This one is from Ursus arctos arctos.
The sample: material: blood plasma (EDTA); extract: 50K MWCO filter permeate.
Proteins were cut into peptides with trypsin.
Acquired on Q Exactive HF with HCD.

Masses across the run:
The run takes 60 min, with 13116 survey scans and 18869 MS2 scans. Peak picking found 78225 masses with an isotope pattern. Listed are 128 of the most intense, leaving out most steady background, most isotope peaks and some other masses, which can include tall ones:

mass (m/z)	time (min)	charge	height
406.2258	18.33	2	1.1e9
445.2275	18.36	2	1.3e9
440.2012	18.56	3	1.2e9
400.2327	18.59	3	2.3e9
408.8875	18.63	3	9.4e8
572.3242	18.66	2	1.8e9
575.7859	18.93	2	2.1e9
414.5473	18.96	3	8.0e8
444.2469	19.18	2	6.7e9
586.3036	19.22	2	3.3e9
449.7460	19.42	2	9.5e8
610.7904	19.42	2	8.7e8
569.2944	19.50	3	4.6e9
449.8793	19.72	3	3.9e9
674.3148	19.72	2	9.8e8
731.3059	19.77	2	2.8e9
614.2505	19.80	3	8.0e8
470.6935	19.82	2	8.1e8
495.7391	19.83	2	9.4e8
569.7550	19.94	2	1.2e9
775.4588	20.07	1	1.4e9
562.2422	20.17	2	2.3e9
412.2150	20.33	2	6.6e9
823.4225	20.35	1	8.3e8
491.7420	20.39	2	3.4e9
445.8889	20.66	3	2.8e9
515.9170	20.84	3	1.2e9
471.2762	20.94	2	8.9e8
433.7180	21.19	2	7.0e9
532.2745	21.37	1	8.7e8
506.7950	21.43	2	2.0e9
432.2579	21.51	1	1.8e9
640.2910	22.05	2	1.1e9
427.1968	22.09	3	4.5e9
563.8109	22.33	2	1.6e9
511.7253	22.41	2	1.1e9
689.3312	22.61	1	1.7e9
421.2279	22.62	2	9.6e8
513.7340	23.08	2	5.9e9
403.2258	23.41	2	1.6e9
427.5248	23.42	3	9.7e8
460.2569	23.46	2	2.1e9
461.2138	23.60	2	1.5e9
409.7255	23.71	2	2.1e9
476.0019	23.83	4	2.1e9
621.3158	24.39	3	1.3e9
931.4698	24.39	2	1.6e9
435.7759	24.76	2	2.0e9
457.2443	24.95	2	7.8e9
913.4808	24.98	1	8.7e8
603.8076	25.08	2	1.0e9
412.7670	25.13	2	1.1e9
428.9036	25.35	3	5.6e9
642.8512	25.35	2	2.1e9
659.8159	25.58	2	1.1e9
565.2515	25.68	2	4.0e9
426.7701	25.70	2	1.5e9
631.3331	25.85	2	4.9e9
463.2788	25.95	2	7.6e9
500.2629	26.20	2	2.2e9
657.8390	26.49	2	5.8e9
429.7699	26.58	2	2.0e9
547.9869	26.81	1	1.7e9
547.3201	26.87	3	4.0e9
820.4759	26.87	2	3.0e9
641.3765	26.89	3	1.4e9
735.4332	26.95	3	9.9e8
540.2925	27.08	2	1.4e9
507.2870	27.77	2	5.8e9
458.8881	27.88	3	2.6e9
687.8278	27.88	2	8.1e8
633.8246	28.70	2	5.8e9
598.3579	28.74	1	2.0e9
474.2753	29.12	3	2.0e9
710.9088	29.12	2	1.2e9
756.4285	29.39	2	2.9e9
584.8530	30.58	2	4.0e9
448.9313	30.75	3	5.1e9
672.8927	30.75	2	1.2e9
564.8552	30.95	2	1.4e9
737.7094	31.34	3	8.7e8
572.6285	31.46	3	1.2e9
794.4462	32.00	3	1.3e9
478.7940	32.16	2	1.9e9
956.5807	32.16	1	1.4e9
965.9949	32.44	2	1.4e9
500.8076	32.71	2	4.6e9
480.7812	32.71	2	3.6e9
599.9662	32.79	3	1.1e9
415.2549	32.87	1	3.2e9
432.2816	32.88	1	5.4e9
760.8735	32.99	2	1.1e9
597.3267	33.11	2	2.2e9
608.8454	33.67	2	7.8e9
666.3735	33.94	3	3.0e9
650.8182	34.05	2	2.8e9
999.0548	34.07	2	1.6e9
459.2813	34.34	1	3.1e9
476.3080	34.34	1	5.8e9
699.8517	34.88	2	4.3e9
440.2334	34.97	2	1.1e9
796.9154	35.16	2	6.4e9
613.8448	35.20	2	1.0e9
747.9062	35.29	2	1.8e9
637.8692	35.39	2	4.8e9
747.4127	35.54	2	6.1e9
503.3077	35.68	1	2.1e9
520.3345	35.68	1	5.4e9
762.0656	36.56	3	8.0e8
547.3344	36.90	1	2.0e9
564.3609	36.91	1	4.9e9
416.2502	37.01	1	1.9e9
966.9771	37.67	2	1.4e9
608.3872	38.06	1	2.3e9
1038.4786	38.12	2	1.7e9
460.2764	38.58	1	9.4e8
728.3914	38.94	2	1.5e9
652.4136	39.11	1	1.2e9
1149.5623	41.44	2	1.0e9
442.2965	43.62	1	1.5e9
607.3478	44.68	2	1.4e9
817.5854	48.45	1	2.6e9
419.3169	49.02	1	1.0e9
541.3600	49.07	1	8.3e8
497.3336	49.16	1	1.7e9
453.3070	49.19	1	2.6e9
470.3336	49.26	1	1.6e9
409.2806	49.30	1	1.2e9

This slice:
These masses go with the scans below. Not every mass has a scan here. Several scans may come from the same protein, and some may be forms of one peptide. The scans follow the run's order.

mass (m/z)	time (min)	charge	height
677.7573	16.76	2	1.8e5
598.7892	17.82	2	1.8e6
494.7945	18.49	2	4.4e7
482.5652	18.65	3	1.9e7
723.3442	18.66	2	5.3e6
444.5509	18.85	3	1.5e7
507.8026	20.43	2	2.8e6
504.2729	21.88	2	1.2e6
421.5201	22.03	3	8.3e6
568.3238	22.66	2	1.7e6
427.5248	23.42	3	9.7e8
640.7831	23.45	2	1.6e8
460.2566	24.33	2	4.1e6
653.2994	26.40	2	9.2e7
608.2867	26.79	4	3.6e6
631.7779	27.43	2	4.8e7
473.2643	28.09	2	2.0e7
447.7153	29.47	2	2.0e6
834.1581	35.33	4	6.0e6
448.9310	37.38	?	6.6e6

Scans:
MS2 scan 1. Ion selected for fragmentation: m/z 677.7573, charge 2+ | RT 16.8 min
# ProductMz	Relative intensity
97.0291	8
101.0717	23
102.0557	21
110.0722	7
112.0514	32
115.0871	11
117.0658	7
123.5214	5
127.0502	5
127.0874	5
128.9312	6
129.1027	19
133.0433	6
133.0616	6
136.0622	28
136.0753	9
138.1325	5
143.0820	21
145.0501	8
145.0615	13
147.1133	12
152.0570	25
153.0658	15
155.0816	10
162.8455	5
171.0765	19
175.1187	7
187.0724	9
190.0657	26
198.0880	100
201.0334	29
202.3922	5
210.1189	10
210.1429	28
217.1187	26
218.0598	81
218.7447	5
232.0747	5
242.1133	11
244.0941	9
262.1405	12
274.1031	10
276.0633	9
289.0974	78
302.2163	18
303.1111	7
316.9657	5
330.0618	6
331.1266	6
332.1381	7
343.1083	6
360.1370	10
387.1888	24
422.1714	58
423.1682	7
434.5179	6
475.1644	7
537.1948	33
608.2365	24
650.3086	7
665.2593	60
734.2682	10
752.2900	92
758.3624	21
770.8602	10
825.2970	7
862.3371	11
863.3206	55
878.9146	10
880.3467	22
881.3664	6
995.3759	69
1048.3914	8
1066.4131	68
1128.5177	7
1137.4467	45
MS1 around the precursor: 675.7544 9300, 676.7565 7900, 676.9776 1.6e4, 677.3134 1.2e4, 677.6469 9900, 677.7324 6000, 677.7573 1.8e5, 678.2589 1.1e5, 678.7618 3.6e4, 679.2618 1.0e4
Peak assignments: 147.11 is y1; 262.14 is y2; 422.17 is y3; 537.19 is y4; 608.24 is y5; 665.26 is y6; 752.29 is y7; 880.35 is y8; 995.38 is y9; 1066.41 is y10; 1137.45 is y11; 218.06 is b2; 289.10 is b3; 360.14 is b4; 475.16 is b5; 129.10 is y1-H2O; 862.34 is y8-H2O; 863.32 is y8-NH3; 190.07 is a2; 332.14 is a4; 115.09 is internal AA-CO; 117.07 is internal SG-CO; 127.05 is internal SG-H2O; 143.08 is internal AA; 145.06 is internal SG; 187.07 is internal AD; 232.07 is internal C[Carbamidomethyl]A; 244.09 is internal DQ; 276.06 is internal DC[Carbamidomethyl]; 303.11 is internal C[Carbamidomethyl]AA; 331.13 is internal DQS; 101.07 is immonium Q; 133.04 is immonium C(cam)
Rank 1: GC[Carbamidomethyl]AADQSGADC[Carbamidomethyl]DK
Reliability: 0.99
Other contenders: none

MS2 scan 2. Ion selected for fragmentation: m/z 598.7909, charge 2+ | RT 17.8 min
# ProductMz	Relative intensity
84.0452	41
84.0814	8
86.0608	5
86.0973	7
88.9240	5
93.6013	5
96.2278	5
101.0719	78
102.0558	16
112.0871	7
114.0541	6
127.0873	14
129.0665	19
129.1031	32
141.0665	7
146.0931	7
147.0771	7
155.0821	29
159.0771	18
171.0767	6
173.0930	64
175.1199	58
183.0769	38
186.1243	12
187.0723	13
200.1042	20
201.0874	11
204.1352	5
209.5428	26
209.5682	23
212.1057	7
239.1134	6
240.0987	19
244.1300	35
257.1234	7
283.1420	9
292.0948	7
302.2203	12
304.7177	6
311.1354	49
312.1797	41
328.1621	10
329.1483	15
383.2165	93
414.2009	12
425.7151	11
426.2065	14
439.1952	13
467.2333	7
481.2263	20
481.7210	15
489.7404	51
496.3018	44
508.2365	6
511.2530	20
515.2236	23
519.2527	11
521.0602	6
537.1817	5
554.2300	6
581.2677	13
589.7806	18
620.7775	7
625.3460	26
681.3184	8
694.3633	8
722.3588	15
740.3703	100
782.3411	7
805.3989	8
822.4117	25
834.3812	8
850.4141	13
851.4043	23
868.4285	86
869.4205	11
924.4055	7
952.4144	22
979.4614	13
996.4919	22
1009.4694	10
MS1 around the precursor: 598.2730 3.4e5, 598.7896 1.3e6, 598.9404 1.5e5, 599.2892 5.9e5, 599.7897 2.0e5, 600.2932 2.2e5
Peak assignments: 175.12 is y1; 312.18 is y2; 383.22 is y3; 496.30 is y4; 625.35 is y5; 740.37 is y6; 868.43 is y7; 996.49 is y8; 201.09 is b2; 329.15 is b3; 722.36 is y6-H2O; 850.41 is y7-H2O; 851.40 is y7-NH3; 425.72 is y7-H2O++; 426.21 is y7-NH3++; 979.46 is y8-NH3; 489.74 is y8-H2O++; 183.08 is b2-H2O; 311.14 is b3-H2O; 439.20 is b4-H2O; 102.06 is a1; 173.09 is a2; 589.78 is prec-H2O++; 200.10 is internal AQ; 257.12 is internal QQ; 328.16 is internal AQQ; 84.05 is immonium E-H2O; 86.10 is immonium L/I; 101.07 is immonium Q; 112.09 is immonium R-NH3
Rank 1: EAQQS[Formyl]EIAHR
Reliability: 0.90
Other contenders: none

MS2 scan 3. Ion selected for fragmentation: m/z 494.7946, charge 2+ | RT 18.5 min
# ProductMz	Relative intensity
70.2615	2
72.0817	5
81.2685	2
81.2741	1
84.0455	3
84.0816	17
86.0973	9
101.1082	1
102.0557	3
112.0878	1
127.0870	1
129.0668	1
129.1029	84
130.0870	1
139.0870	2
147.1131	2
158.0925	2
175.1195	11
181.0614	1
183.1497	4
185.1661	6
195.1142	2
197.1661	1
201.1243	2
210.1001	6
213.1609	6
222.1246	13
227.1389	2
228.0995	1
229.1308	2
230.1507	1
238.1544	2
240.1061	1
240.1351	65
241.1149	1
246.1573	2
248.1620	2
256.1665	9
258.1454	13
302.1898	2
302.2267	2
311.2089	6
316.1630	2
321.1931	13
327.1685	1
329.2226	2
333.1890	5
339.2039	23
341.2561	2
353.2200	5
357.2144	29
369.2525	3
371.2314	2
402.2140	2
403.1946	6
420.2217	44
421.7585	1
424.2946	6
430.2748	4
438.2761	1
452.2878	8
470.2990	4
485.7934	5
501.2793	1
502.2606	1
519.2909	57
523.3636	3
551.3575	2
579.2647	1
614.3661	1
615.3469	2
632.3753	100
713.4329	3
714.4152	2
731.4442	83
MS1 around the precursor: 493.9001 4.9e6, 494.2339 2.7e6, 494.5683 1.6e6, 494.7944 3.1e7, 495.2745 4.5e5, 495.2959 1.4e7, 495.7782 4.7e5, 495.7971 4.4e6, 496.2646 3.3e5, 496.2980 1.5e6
Peak assignments: 175.12 is y1; 246.16 is y2; 333.19 is y3; 420.22 is y4; 519.29 is y5; 632.38 is y6; 731.44 is y7; 430.27 is y8++; 258.15 is b2; 357.21 is b3; 470.30 is b4; 158.09 is y1-NH3; 229.13 is y2-NH3; 316.16 is y3-NH3; 402.21 is y4-H2O; 403.19 is y4-NH3; 501.28 is y5-H2O; 502.26 is y5-NH3; 614.37 is y6-H2O; 615.35 is y6-NH3; 713.43 is y7-H2O; 714.42 is y7-NH3; 421.76 is y8-NH3++; 240.14 is b2-H2O; 339.20 is b3-H2O; 452.29 is b4-H2O; 227.14 is b4-NH3++; 551.36 is b5-H2O; 102.06 is a1; 230.15 is a2; 329.22 is a3; 485.79 is prec-H2O++; 185.17 is internal VL-CO; 213.16 is internal VL; 341.26 is internal KVL; 72.08 is immonium V; 84.05 is immonium E-H2O; 84.08 is immonium K-NH3; 86.10 is immonium L/I; 101.11 is immonium K; 112.09 is immonium R-NH3
Rank 1: EKVLVSSAR
Reliability: 0.99
Other contenders: none

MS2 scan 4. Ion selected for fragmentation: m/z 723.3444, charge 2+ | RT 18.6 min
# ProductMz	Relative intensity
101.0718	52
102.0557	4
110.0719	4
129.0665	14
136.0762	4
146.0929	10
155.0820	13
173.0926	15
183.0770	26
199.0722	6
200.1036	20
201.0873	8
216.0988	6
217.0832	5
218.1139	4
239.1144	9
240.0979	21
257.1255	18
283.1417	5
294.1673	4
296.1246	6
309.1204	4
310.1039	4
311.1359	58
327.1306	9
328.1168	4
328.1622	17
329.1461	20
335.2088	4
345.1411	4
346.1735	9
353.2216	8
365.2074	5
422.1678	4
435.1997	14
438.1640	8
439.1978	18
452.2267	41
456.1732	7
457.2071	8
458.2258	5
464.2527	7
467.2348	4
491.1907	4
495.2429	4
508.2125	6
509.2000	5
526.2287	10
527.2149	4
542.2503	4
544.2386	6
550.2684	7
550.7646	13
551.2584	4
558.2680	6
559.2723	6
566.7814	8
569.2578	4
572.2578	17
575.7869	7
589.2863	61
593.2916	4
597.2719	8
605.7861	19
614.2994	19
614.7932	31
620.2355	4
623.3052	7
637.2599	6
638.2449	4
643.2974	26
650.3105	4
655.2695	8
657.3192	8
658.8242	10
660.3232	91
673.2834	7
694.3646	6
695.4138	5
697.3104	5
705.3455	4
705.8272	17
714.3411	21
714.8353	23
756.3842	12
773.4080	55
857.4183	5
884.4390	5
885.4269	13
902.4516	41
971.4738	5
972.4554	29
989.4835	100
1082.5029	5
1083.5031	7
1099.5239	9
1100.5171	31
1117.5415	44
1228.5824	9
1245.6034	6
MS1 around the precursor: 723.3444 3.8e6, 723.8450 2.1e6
Against scan 2, the neutral mass is about 249.11 Da heavier. The peaks in common include that scan's b2 and b3. Shifted by that mass: that scan's y6 to 989.48 (y8 here), y7 to 1117.54 (y9 here), y8 to 1245.60 (y10 here).
Peak assignments: 296.12 is y2; 452.23 is y3; 589.29 is y4; 660.32 is y5; 773.41 is y6; 902.45 is y7; 989.48 is y8; 495.24 is y8++; 1117.54 is y9; 559.27 is y9++; 1245.60 is y10; 623.31 is y10++; 658.82 is y11++; 201.09 is b2; 329.15 is b3; 457.21 is b4; 544.24 is b5; 673.28 is b6; 575.79 is b10++; 657.32 is b11++; 435.20 is y3-NH3; 572.26 is y4-NH3; 643.30 is y5-NH3; 756.38 is y6-NH3; 884.44 is y7-H2O; 885.43 is y7-NH3; 971.47 is y8-H2O; 972.46 is y8-NH3; 1099.52 is y9-H2O; 1100.52 is y9-NH3; 550.27 is y9-H2O++; 550.76 is y9-NH3++; 1228.58 is y10-NH3; 614.30 is y10-H2O++; 614.79 is y10-NH3++; 650.31 is y11-NH3++; 183.08 is b2-H2O; 311.14 is b3-H2O; 439.20 is b4-H2O; 526.23 is b5-H2O; 527.21 is b5-NH3; 655.27 is b6-H2O; 566.78 is b10-H2O++; 102.06 is a1; 173.09 is a2; 714.34 is prec-H2O++; 714.84 is prec-NH3++; 199.07 is internal SE-H2O; 200.10 is internal AQ; 216.10 is internal QS; 217.08 is internal SE; 257.13 is internal QQ; 294.17 is internal HR; 327.13 is internal QSE-H2O; 328.16 is internal AQQ; 345.14 is internal QSE; 365.21 is internal AHR; 458.23 is internal QSEI; 101.07 is immonium Q; 110.07 is immonium H; 136.08 is immonium Y
Rank 1: EAQQSEIAHRYN
Reliability: 0.99
Other contenders: none

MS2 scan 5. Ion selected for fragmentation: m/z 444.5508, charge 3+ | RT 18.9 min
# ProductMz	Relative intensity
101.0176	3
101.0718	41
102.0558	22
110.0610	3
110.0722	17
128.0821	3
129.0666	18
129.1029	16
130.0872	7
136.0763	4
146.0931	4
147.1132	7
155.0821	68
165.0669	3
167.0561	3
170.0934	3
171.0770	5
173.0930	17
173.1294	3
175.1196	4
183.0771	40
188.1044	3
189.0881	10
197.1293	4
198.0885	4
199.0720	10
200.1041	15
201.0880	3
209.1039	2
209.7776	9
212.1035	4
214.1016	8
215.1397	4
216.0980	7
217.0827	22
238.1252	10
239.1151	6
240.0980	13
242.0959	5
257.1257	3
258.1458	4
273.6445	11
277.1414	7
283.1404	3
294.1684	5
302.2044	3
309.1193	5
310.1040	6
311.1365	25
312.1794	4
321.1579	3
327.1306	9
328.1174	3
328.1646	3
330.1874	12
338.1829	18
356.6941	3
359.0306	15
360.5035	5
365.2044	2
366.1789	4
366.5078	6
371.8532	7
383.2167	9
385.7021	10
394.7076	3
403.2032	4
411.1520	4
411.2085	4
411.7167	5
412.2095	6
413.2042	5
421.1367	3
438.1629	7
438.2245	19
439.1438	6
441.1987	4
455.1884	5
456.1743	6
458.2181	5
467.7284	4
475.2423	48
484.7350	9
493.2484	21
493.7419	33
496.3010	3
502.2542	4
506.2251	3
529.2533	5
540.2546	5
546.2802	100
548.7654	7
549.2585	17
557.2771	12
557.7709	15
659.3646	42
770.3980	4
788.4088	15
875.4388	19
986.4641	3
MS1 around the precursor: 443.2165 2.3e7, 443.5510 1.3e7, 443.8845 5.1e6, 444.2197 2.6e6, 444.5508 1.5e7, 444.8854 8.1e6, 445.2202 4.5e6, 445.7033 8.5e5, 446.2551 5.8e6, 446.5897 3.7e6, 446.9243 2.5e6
Relative to scan 4, the neutral mass is about 114.04 Da lighter. Recurring here: that scan's b2. Moved by the same mass: that scan's y3 to 338.18 (y2 here), y4 to 475.24 (y3 here), y5 to 546.28 (y4 here), y6 to 659.36 (y5 here), y7 to 788.41 (y6 here).
Peak assignments: 338.18 is y2; 475.24 is y3; 238.13 is y3++; 546.28 is y4; 273.64 is y4++; 659.36 is y5; 330.19 is y5++; 788.41 is y6; 394.71 is y6++; 875.44 is y7; 438.22 is y7++; 502.25 is y8++; 201.09 is b2; 321.16 is y2-NH3; 458.22 is y3-NH3; 529.25 is y4-NH3; 770.40 is y6-H2O; 385.70 is y6-H2O++; 986.46 is y8-NH3; 493.25 is y8-H2O++; 493.74 is y8-NH3++; 557.28 is y9-H2O++; 557.77 is y9-NH3++; 183.08 is b2-H2O; 311.14 is b3-H2O; 102.06 is a1; 173.09 is a2; 188.10 is internal QS-CO; 189.09 is internal SE-CO; 198.09 is internal QS-H2O; 199.07 is internal SE-H2O; 200.10 is internal AQ; 209.10 is internal AH; 216.10 is internal QS; 217.08 is internal SE; 257.13 is internal QQ; 294.17 is internal HR; 328.16 is internal AQQ; 365.20 is internal AHR; 101.07 is immonium Q; 110.07 is immonium H; 136.08 is immonium Y
Rank 1: EAQQSEIAHRY
Reliability: 0.99
Other contenders: none

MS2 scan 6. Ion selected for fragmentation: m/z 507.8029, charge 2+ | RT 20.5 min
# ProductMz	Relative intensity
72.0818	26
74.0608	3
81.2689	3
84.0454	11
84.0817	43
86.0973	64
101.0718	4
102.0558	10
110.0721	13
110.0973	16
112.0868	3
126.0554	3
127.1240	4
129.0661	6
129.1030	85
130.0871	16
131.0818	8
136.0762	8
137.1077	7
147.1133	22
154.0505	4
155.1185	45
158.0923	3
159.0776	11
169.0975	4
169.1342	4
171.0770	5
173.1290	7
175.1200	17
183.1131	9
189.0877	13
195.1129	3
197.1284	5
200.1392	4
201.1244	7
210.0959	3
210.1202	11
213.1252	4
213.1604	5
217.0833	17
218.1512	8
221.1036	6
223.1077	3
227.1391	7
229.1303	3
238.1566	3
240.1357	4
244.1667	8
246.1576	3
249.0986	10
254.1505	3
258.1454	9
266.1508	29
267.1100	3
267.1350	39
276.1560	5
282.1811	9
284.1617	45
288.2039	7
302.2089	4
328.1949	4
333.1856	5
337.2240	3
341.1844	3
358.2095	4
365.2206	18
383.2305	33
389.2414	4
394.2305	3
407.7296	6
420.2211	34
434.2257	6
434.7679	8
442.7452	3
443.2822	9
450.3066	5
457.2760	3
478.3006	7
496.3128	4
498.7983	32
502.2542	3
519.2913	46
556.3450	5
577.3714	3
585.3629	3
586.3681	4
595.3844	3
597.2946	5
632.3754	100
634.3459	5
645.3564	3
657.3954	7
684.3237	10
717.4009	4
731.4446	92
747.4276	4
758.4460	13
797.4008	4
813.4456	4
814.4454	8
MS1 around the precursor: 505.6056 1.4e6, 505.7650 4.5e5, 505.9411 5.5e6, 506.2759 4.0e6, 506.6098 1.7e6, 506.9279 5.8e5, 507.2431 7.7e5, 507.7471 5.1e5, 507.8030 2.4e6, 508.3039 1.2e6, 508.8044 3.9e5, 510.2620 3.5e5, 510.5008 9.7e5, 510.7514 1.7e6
Peak assignments: 175.12 is y1; 246.16 is y2; 333.19 is y3; 420.22 is y4; 519.29 is y5; 632.38 is y6; 731.44 is y7; 284.16 is b2; 383.23 is b3; 496.31 is b4; 595.38 is b5; 158.09 is y1-NH3; 229.13 is y2-NH3; 266.15 is b2-H2O; 267.14 is b2-NH3; 365.22 is b3-H2O; 478.30 is b4-H2O; 577.37 is b5-H2O; 498.80 is prec-H2O++; 131.08 is internal SA-CO; 159.08 is internal SA; 213.16 is internal VL; 72.08 is immonium V; 84.05 is immonium E-H2O; 84.08 is immonium K-NH3; 86.10 is immonium L/I; 102.06 is immonium E; 112.09 is immonium R-NH3
Rank 1: [Delta:H(2)C(2)]-EKVLVSSAR
Reliability: 0.50
Other contenders: something unlisted, 0.50

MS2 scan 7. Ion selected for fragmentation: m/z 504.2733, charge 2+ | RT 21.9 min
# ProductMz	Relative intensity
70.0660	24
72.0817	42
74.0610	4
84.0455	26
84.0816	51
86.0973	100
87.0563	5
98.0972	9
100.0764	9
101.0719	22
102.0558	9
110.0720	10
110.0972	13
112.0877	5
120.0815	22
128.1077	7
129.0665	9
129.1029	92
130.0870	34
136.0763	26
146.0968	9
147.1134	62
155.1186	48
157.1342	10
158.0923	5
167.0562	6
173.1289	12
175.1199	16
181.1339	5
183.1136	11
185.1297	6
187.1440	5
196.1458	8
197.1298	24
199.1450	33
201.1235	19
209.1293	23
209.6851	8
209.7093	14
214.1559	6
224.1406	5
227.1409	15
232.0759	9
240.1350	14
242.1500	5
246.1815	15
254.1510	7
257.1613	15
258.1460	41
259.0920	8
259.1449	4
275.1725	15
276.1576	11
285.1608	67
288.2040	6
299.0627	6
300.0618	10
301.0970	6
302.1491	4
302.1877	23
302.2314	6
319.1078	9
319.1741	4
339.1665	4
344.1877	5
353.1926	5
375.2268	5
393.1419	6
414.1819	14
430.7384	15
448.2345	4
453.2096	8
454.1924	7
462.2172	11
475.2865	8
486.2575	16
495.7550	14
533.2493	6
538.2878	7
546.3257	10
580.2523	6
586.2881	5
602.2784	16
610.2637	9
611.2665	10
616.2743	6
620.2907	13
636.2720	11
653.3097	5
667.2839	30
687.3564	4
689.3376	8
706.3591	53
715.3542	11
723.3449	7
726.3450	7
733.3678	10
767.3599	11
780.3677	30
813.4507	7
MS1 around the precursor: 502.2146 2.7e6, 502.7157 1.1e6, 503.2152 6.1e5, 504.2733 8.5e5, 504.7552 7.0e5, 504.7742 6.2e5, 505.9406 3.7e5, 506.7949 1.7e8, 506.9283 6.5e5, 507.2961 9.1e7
Peak assignments: 147.11 is y1; 275.17 is y2; 475.29 is y4; 546.33 is y5; 706.36 is y6; 302.19 is b2; 462.22 is b3; 533.25 is b4; 620.29 is b5; 733.37 is b6; 129.10 is y1-H2O; 130.09 is y1-NH3; 257.16 is y2-H2O; 258.15 is y2-NH3; 689.34 is y6-NH3; 285.16 is b2-NH3; 602.28 is b5-H2O; 715.35 is b6-H2O; 146.10 is a1; 495.76 is prec-NH3++; 301.10 is internal C[Carbamidomethyl]AS-H2O; 319.11 is internal C[Carbamidomethyl]AS; 84.05 is immonium Q-NH3; 84.08 is immonium K-NH3; 86.10 is immonium L/I; 101.07 is immonium Q; 120.08 is immonium F
Rank 1: [Delta:H(2)C(2)]-FKC[Carbamidomethyl]ASLQK
Reliability: 0.85
Other contenders: something unlisted, 0.15

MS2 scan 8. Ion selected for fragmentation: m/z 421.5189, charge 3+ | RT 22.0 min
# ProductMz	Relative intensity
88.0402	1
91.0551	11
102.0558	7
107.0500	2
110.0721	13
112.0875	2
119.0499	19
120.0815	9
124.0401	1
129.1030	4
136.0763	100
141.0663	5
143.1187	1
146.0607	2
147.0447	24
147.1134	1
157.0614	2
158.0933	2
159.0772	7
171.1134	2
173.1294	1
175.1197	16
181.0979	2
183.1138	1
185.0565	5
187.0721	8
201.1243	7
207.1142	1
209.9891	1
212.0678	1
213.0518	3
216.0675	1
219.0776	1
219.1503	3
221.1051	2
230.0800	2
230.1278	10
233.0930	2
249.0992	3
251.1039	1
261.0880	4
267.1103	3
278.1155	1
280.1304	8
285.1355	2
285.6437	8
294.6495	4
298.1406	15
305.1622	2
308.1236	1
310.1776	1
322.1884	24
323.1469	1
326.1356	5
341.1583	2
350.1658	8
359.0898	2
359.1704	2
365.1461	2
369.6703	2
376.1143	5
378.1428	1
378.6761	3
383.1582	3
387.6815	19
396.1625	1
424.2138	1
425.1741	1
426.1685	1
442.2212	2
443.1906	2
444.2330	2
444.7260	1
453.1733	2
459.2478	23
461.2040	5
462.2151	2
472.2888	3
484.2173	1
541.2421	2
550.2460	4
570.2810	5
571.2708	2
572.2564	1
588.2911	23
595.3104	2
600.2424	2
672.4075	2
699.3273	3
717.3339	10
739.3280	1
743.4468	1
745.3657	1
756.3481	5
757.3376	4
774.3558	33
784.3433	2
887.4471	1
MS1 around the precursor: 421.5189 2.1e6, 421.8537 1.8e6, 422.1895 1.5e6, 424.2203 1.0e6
Peak assignments: 175.12 is y1; 322.19 is y2; 459.25 is y3; 230.13 is y3++; 588.29 is y4; 294.65 is y4++; 717.33 is y5; 359.17 is y5++; 774.36 is y6; 387.68 is y6++; 887.45 is y7; 550.25 is y9++; 261.09 is b2; 376.11 is b3; 158.09 is y1-NH3; 305.16 is y2-NH3; 442.22 is y3-NH3; 570.28 is y4-H2O; 285.64 is y4-H2O++; 699.33 is y5-H2O; 350.17 is y5-H2O++; 756.35 is y6-H2O; 378.68 is y6-H2O++; 541.24 is y9-H2O++; 359.09 is b3-NH3; 233.09 is a2; 143.12 is internal LG-CO; 159.08 is internal GE-CO; 171.11 is internal LG; 185.06 is internal N[Ammonia-loss]D-CO; 187.07 is internal GE; 213.05 is internal N[Ammonia-loss]D; 249.10 is internal EH-H2O; 267.11 is internal EH; 285.14 is internal HF; 326.14 is internal N[Ammonia-loss]DL; 383.16 is internal N[Ammonia-loss]DLG; 453.17 is internal GEEH; 88.04 is immonium D; 102.06 is immonium E; 110.07 is immonium H; 112.09 is immonium R-NH3; 120.08 is immonium F; 136.08 is immonium Y
Rank 1: YN[Ammonia-loss]DLGEEHFR
Reliability: 0.65
Other contenders: something unlisted, 0.35

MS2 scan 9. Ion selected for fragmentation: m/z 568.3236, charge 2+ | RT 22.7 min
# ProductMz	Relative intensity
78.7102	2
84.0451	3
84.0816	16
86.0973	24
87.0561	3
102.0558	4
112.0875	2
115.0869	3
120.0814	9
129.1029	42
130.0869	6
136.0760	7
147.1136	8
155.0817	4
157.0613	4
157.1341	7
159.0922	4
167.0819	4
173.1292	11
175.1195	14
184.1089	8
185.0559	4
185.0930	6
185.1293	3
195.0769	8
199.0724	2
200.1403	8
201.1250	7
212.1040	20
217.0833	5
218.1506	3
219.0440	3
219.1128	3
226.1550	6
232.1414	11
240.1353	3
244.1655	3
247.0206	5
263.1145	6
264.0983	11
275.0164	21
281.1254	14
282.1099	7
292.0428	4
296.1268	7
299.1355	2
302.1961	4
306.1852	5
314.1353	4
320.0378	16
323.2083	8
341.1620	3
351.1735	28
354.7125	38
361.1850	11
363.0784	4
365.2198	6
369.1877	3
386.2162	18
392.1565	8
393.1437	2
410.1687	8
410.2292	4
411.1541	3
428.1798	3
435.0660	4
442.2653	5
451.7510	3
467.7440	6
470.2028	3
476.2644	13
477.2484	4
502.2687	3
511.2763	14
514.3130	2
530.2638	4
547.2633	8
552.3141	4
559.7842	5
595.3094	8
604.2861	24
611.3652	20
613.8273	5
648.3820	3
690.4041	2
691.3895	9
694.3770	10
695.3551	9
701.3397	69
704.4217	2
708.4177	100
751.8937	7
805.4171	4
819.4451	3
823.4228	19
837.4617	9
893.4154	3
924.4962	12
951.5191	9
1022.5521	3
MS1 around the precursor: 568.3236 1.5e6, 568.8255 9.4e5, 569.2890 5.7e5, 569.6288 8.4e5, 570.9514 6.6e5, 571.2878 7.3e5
Peak assignments: 147.11 is y1; 218.15 is y2; 365.22 is y3; 595.31 is y5; 694.38 is y6; 823.42 is y7; 951.52 is y8; 476.26 is y8++; 1022.55 is y9; 185.13 is b2; 442.27 is b4; 386.22 is b7++; 129.10 is y1-H2O; 130.09 is y1-NH3; 200.14 is y2-H2O; 201.13 is y2-NH3; 805.42 is y7-H2O; 467.74 is y8-NH3++; 157.13 is a2; 84.05 is immonium E-H2O; 84.08 is immonium K-NH3; 86.10 is immonium L/I; 102.06 is immonium E; 120.08 is immonium F
Rank 1: LAKEVTEFAK
Reliability: 0.99
Other contenders: none

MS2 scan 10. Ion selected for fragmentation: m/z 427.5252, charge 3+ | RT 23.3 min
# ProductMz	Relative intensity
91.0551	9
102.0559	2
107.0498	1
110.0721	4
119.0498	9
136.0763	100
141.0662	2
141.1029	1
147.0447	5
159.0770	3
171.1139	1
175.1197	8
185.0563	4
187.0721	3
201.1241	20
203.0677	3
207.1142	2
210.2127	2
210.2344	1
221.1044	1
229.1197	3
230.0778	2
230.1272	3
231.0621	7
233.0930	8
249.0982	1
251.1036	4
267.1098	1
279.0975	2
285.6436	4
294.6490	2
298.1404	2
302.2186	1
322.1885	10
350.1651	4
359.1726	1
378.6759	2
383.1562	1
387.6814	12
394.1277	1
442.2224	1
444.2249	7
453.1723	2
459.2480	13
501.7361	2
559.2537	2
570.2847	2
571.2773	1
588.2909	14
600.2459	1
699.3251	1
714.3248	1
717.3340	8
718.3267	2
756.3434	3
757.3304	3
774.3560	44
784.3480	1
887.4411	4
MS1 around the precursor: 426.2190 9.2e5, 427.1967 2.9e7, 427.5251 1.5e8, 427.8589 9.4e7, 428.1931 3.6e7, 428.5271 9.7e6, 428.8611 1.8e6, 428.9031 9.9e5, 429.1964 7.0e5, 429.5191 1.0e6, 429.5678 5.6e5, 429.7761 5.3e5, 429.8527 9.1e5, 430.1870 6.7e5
Peak assignments: 175.12 is y1; 322.19 is y2; 459.25 is y3; 230.13 is y3++; 588.29 is y4; 294.65 is y4++; 717.33 is y5; 359.17 is y5++; 774.36 is y6; 387.68 is y6++; 887.44 is y7; 444.22 is y7++; 501.74 is y8++; 559.25 is y9++; 279.10 is b2; 394.13 is b3; 442.22 is y3-NH3; 570.28 is y4-H2O; 285.64 is y4-H2O++; 699.33 is y5-H2O; 350.17 is y5-H2O++; 756.34 is y6-H2O; 757.33 is y6-NH3; 378.68 is y6-H2O++; 251.10 is a2; 159.08 is internal GE-CO; 171.11 is internal LG; 187.07 is internal GE; 201.12 is internal DL-CO; 203.07 is internal N[Deamidated]D-CO; 229.12 is internal DL; 231.06 is internal N[Deamidated]D; 249.10 is internal EH-H2O; 267.11 is internal EH; 453.17 is internal GEEH; 102.06 is immonium E; 110.07 is immonium H; 136.08 is immonium Y
Rank 1: YN[Deamidated]DLGEEHFR
Reliability: 0.99
Other contenders: none

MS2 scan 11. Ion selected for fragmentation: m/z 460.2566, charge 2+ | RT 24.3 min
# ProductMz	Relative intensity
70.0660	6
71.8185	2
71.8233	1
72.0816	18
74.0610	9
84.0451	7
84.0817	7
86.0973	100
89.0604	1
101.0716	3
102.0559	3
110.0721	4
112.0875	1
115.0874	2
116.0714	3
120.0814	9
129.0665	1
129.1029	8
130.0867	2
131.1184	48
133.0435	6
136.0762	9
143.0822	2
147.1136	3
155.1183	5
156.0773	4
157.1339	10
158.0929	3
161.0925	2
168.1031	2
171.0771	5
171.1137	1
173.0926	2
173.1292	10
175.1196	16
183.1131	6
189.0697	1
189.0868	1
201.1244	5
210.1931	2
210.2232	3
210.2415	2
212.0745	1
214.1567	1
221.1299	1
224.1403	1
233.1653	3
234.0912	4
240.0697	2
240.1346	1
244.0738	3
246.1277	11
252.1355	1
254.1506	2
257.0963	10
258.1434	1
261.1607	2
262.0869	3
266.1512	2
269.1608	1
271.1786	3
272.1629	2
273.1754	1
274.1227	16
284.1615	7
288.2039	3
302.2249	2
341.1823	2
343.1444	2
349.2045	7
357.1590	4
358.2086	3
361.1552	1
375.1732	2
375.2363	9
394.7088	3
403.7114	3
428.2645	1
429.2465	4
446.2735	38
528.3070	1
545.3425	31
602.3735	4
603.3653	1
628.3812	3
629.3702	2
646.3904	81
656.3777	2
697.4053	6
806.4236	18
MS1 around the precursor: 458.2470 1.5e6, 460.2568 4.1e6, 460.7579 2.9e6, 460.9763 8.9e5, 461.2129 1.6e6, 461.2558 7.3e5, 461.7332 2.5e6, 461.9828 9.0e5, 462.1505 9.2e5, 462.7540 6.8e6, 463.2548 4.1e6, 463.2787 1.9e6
Peak assignments: 175.12 is y1; 288.20 is y2; 375.24 is y3; 446.27 is y4; 545.34 is y5; 273.18 is y5++; 646.39 is y6; 806.42 is y7; 403.71 is y7++; 274.12 is b2; 375.17 is b3; 158.09 is y1-NH3; 271.18 is y2-NH3; 358.21 is y3-NH3; 428.26 is y4-H2O; 429.25 is y4-NH3; 628.38 is y6-H2O; 629.37 is y6-NH3; 394.71 is y7-H2O++; 357.16 is b3-H2O; 246.13 is a2; 171.11 is internal VA; 173.13 is internal TV-CO; 183.11 is internal TV-H2O; 201.12 is internal TV; 234.09 is internal C[Carbamidomethyl]T-CO; 240.13 is internal VAS-H2O; 244.07 is internal C[Carbamidomethyl]T-H2O; 254.15 is internal TVA-H2O; 258.14 is internal VAS; 262.09 is internal C[Carbamidomethyl]T; 272.16 is internal TVA; 343.14 is internal C[Carbamidomethyl]TV-H2O; 361.16 is internal C[Carbamidomethyl]TV; 72.08 is immonium V; 74.06 is immonium T; 86.10 is immonium L/I; 112.09 is immonium R-NH3; 133.04 is immonium C(cam)
Rank 1: LC[Carbamidomethyl]TVASLR
Reliability: 0.99
Other contenders: none

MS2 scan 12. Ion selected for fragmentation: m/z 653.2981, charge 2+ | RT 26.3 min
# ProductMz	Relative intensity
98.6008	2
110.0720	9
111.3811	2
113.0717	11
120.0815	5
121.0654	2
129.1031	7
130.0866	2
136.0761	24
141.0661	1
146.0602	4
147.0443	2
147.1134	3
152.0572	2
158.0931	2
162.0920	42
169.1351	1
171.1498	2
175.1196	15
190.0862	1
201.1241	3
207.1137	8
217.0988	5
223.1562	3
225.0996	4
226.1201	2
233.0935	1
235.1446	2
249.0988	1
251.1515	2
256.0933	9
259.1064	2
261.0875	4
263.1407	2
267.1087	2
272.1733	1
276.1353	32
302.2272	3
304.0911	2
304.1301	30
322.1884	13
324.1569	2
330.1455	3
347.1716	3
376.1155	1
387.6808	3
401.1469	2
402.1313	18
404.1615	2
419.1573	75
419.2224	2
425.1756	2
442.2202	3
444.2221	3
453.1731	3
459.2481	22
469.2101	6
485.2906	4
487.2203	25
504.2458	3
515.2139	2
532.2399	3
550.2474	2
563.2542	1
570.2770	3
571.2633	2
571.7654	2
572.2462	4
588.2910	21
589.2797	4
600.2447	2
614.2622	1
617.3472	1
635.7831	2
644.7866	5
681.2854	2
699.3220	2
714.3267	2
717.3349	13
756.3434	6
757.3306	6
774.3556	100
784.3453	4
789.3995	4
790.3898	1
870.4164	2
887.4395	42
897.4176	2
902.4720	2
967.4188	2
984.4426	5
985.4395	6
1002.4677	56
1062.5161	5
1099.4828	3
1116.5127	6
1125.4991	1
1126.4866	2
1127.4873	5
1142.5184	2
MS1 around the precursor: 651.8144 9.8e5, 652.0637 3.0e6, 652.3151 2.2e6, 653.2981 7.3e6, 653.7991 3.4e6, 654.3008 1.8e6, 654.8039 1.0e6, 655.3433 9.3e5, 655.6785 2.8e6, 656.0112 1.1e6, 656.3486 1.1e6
Against scan 10, this peptide measures about 25.03 Da heavier. Shared peaks include scan 10's y2, y3, y4, y5, y6, y6++, y7 and y7++. Shifted by that mass: that scan's b2 to 304.13, b3 to 419.16.
Peak assignments: 175.12 is y1; 322.19 is y2; 459.25 is y3; 588.29 is y4; 717.33 is y5; 774.36 is y6; 387.68 is y6++; 887.44 is y7; 444.22 is y7++; 1002.47 is y8; 1116.51 is y9; 190.09 is b1; 304.13 is b2; 419.16 is b3; 532.24 is b4; 158.09 is y1-NH3; 442.22 is y3-NH3; 570.28 is y4-H2O; 571.26 is y4-NH3; 699.32 is y5-H2O; 756.34 is y6-H2O; 757.33 is y6-NH3; 870.42 is y7-NH3; 985.44 is y8-NH3; 1099.48 is y9-NH3; 550.25 is y9-NH3++; 401.15 is b3-H2O; 402.13 is b3-NH3; 515.21 is b4-NH3; 162.09 is a1; 276.14 is a2; 504.25 is a4; 644.79 is prec-NH3++; 249.10 is internal EH-H2O; 267.11 is internal EH; 453.17 is internal GEEH; 110.07 is immonium H; 120.08 is immonium F; 136.08 is immonium Y
Rank 1: [Delta:H(2)C(2)]-YNDLGEEHFR
Reliability: 0.70
Other contenders: something unlisted, 0.30

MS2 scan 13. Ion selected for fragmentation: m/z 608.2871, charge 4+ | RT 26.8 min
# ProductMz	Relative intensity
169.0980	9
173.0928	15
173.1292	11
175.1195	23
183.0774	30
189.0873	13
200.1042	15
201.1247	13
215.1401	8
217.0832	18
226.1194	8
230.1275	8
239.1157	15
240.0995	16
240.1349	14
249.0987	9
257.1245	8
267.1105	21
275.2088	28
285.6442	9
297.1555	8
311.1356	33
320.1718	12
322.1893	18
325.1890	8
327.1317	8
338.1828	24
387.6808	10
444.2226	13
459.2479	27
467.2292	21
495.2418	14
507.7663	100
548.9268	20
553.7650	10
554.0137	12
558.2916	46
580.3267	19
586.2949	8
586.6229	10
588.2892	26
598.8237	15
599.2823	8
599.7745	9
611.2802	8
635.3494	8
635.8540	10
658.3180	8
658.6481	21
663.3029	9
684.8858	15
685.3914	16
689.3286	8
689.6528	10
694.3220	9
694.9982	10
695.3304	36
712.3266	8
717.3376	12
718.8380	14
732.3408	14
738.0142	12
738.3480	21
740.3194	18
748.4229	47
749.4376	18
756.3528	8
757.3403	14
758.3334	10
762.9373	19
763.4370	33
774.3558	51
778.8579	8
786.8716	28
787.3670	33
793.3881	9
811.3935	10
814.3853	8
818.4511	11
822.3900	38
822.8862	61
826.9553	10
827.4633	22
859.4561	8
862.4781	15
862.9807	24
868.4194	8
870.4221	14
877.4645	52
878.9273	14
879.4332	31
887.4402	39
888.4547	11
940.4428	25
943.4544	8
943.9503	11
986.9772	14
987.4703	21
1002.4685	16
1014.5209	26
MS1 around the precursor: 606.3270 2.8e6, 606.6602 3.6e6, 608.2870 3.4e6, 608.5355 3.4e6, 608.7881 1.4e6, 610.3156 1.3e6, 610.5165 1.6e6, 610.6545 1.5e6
Relative to scan 10, this peptide measures about 1149.57 Da heavier. Recurring here: that scan's y3, y3++, y4, y5, y6, y6++, y7 and y7++.
Peak assignments: 175.12 is y1; 322.19 is y2; 459.25 is y3; 230.13 is y3++; 588.29 is y4; 717.34 is y5; 774.36 is y6; 387.68 is y6++; 887.44 is y7; 444.22 is y7++; 1002.47 is y8; 718.84 is y11++; 787.37 is y12++; 822.89 is y13++; 548.93 is y13+++; 879.43 is y14++; 586.62 is y14+++; 943.95 is y15++; 987.47 is y16++; 658.65 is y16+++; 285.64 is y4-H2O++; 756.35 is y6-H2O; 757.34 is y6-NH3; 870.42 is y7-NH3; 778.86 is y12-NH3++; 814.39 is y13-NH3++; 183.08 is b2-H2O; 311.14 is b3-H2O; 173.09 is a2
Rank 1: EAQQSEIAHRYN[Deamidated]DLGEEHFR
Reliability: 0.80
Other contenders: EAQQSEIAHRYNDLGEEHFR selected as M+1, 0.05; something unlisted, 0.15

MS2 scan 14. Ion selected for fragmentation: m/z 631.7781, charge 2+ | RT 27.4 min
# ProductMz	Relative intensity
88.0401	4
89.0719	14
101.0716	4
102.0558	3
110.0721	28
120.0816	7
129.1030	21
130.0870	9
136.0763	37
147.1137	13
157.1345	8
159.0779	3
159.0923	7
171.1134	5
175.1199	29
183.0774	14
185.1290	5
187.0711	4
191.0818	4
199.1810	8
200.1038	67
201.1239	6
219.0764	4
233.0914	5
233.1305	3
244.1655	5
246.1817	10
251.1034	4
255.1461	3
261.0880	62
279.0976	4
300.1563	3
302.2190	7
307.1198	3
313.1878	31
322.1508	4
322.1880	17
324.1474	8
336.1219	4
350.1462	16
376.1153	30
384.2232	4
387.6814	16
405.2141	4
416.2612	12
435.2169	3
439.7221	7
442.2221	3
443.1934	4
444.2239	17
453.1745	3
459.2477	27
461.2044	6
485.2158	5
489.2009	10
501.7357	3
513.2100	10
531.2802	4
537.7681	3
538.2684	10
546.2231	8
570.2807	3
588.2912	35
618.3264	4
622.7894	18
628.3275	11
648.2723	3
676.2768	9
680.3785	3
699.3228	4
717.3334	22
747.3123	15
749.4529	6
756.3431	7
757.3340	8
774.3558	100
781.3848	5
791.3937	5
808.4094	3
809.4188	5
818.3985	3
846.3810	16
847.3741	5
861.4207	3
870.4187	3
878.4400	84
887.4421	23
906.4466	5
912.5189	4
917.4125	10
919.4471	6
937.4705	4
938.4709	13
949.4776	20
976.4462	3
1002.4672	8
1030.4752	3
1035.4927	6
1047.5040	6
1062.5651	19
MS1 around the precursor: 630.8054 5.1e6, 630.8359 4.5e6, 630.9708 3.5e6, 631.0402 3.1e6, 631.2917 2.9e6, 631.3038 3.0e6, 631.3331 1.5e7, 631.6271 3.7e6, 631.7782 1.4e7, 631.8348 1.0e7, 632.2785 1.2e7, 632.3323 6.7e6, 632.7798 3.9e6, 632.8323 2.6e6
Against scan 10, this peptide measures about 18.01 Da lighter. Shared peaks include scan 10's y3, y4, y5, y6, y6++, y7, y7++ and y8++. Moved by the same mass: scan 10's b2 to 261.09, b3 to 376.12.
Peak assignments: 175.12 is y1; 322.19 is y2; 459.25 is y3; 588.29 is y4; 717.33 is y5; 774.36 is y6; 387.68 is y6++; 887.44 is y7; 444.22 is y7++; 1002.47 is y8; 501.74 is y8++; 261.09 is b2; 376.12 is b3; 489.20 is b4; 546.22 is b5; 442.22 is y3-NH3; 570.28 is y4-H2O; 699.32 is y5-H2O; 756.34 is y6-H2O; 757.33 is y6-NH3; 870.42 is y7-NH3; 435.22 is y7-H2O++; 233.09 is a2; 461.20 is a4; 159.08 is internal GE-CO; 171.11 is internal LG; 187.07 is internal GE; 300.16 is internal LGE; 453.17 is internal GEEH; 88.04 is immonium D; 102.06 is immonium E; 110.07 is immonium H; 120.08 is immonium F; 136.08 is immonium Y
Rank 1: YN[Ammonia-loss]DLGEEHFR
Reliability: 0.70
Other contenders: something unlisted, 0.30

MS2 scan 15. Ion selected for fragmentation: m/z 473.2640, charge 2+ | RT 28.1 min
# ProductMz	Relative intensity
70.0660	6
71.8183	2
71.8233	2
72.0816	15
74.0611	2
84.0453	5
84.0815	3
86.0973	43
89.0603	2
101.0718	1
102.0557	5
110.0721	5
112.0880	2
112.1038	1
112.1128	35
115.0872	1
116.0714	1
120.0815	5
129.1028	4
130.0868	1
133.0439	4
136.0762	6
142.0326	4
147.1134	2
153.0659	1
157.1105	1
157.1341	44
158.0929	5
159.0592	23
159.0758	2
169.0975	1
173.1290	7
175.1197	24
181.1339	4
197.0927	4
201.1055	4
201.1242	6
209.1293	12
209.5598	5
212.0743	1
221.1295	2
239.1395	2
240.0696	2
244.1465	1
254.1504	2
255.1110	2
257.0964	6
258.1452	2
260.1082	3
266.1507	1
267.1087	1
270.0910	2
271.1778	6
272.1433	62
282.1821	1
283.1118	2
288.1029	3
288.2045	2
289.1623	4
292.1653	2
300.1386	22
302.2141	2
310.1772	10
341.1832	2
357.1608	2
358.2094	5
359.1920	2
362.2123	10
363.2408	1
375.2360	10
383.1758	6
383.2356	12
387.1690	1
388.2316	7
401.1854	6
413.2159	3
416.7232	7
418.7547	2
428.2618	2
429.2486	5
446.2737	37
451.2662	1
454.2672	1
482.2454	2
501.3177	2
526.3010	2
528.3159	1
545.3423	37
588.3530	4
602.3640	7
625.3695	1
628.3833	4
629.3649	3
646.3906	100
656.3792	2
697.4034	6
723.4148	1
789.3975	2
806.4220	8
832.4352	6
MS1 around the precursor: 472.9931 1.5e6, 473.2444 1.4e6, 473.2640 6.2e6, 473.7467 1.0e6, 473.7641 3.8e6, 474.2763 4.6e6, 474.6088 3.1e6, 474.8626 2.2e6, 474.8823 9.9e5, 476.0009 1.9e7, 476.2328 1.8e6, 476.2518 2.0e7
Relative to scan 11, the neutral mass is about 26.01 Da heavier. Shared peaks include that scan's y1, y2, y3, y4, y5, y6 and y7. Moved by the same mass: scan 11's b2 to 300.14, b3 to 401.19.
Peak assignments: 175.12 is y1; 288.20 is y2; 375.24 is y3; 446.27 is y4; 545.34 is y5; 646.39 is y6; 806.42 is y7; 300.14 is b2; 401.19 is b3; 157.11 is y1-H2O; 158.09 is y1-NH3; 271.18 is y2-NH3; 358.21 is y3-NH3; 428.26 is y4-H2O; 429.25 is y4-NH3; 528.32 is y5-NH3; 628.38 is y6-H2O; 629.36 is y6-NH3; 789.40 is y7-NH3; 383.18 is b3-H2O; 482.25 is b4-H2O; 112.11 is a1; 272.14 is a2; 159.08 is internal AS; 173.13 is internal TV-CO; 201.12 is internal TV; 258.15 is internal VAS; 359.19 is internal TVAS; 72.08 is immonium V; 74.06 is immonium T; 86.10 is immonium L/I; 112.09 is immonium R-NH3; 133.04 is immonium C(cam)
Rank 1: [Delta:H(2)C(2)]-LC[Carbamidomethyl]TVASLR
Reliability: 0.85
Other contenders: something unlisted, 0.15

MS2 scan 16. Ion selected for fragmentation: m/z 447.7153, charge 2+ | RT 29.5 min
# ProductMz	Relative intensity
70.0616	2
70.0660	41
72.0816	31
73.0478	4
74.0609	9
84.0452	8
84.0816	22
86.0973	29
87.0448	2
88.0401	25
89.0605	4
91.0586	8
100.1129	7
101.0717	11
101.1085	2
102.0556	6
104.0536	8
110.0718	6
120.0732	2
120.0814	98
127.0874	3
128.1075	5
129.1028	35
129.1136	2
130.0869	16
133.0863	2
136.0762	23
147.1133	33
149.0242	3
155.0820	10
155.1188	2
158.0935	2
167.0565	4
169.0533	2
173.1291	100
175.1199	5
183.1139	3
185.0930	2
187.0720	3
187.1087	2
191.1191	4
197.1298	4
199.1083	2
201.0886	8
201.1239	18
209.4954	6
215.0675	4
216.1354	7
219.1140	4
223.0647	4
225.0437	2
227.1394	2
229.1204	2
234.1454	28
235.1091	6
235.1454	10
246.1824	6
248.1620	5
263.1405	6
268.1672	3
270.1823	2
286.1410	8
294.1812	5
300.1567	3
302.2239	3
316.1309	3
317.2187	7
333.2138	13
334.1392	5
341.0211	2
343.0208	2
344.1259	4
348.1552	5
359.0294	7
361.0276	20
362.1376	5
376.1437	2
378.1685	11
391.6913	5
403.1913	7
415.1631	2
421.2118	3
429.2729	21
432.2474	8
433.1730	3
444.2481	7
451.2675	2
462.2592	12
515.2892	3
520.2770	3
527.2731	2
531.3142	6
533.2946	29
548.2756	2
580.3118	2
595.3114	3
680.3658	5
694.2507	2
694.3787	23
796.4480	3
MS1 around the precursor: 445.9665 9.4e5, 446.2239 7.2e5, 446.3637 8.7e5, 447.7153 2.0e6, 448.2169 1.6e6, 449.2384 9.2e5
Peak assignments: 147.11 is y1; 234.15 is y2; 333.21 is y3; 462.26 is y4; 533.29 is y5; 680.37 is y6; 215.07 is b2; 362.14 is b3; 433.17 is b4; 129.10 is y1-H2O; 130.09 is y1-NH3; 216.14 is y2-H2O; 444.25 is y4-H2O; 515.29 is y5-H2O; 344.13 is b3-H2O; 415.16 is b4-H2O; 187.07 is a2; 334.14 is a3; 300.16 is internal AEV; 348.16 is internal FAE; 72.08 is immonium V; 84.05 is immonium E-H2O; 84.08 is immonium K-NH3; 88.04 is immonium D; 101.11 is immonium K; 102.06 is immonium E; 120.08 is immonium F
Rank 1: [Formyl]-ADFAEVSK
Reliability: 0.85
Other contenders: something unlisted, 0.15

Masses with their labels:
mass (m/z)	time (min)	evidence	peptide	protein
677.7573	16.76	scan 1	GC[Carbamidomethyl]AADQSGADC[Carbamidomethyl]DK	ALB
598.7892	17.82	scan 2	EAQQS[Formyl]EIAHR	ALB
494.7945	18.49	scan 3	EKVLVSSAR	ALB
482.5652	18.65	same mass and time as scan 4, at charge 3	EAQQSEIAHRYN	ALB
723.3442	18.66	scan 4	EAQQSEIAHRYN	ALB
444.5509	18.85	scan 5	EAQQSEIAHRY	ALB
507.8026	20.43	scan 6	[Delta:H(2)C(2)]-EKVLVSSAR (only a guess)	ALB, if the peptide is right
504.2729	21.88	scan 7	[Delta:H(2)C(2)]-FKC[Carbamidomethyl]ASLQK	ALB
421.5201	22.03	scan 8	YN[Ammonia-loss]DLGEEHFR (uncertain)	ALB, if the peptide is right
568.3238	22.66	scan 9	LAKEVTEFAK	ALB
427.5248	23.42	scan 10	YN[Deamidated]DLGEEHFR	ALB
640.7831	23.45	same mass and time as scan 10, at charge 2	YN[Deamidated]DLGEEHFR	ALB
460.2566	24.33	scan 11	LC[Carbamidomethyl]TVASLR	ALB
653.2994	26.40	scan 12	[Delta:H(2)C(2)]-YNDLGEEHFR (uncertain)	ALB, if the peptide is right
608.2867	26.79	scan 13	EAQQSEIAHRYN[Deamidated]DLGEEHFR (modification uncertain)	ALB
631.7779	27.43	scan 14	YN[Ammonia-loss]DLGEEHFR (uncertain)	ALB, if the peptide is right
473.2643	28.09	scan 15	[Delta:H(2)C(2)]-LC[Carbamidomethyl]TVASLR	ALB
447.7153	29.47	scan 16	[Formyl]-ADFAEVSK	ALB
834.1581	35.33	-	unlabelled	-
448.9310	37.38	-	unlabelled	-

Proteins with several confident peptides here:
- Scans 1, 2, 3, 4, 5, 7, 9, 10, 11, 13, 15 and 16: 11 peptides of Albumin (ALB, A0A384C9B0, Ursus maritimus). These scans cover residues 25-44, 66-88, 98-105, 211-219, 222-229 and 250-257 of its 608 residues. Scans 6, 8, 12 and 14 may belong here too.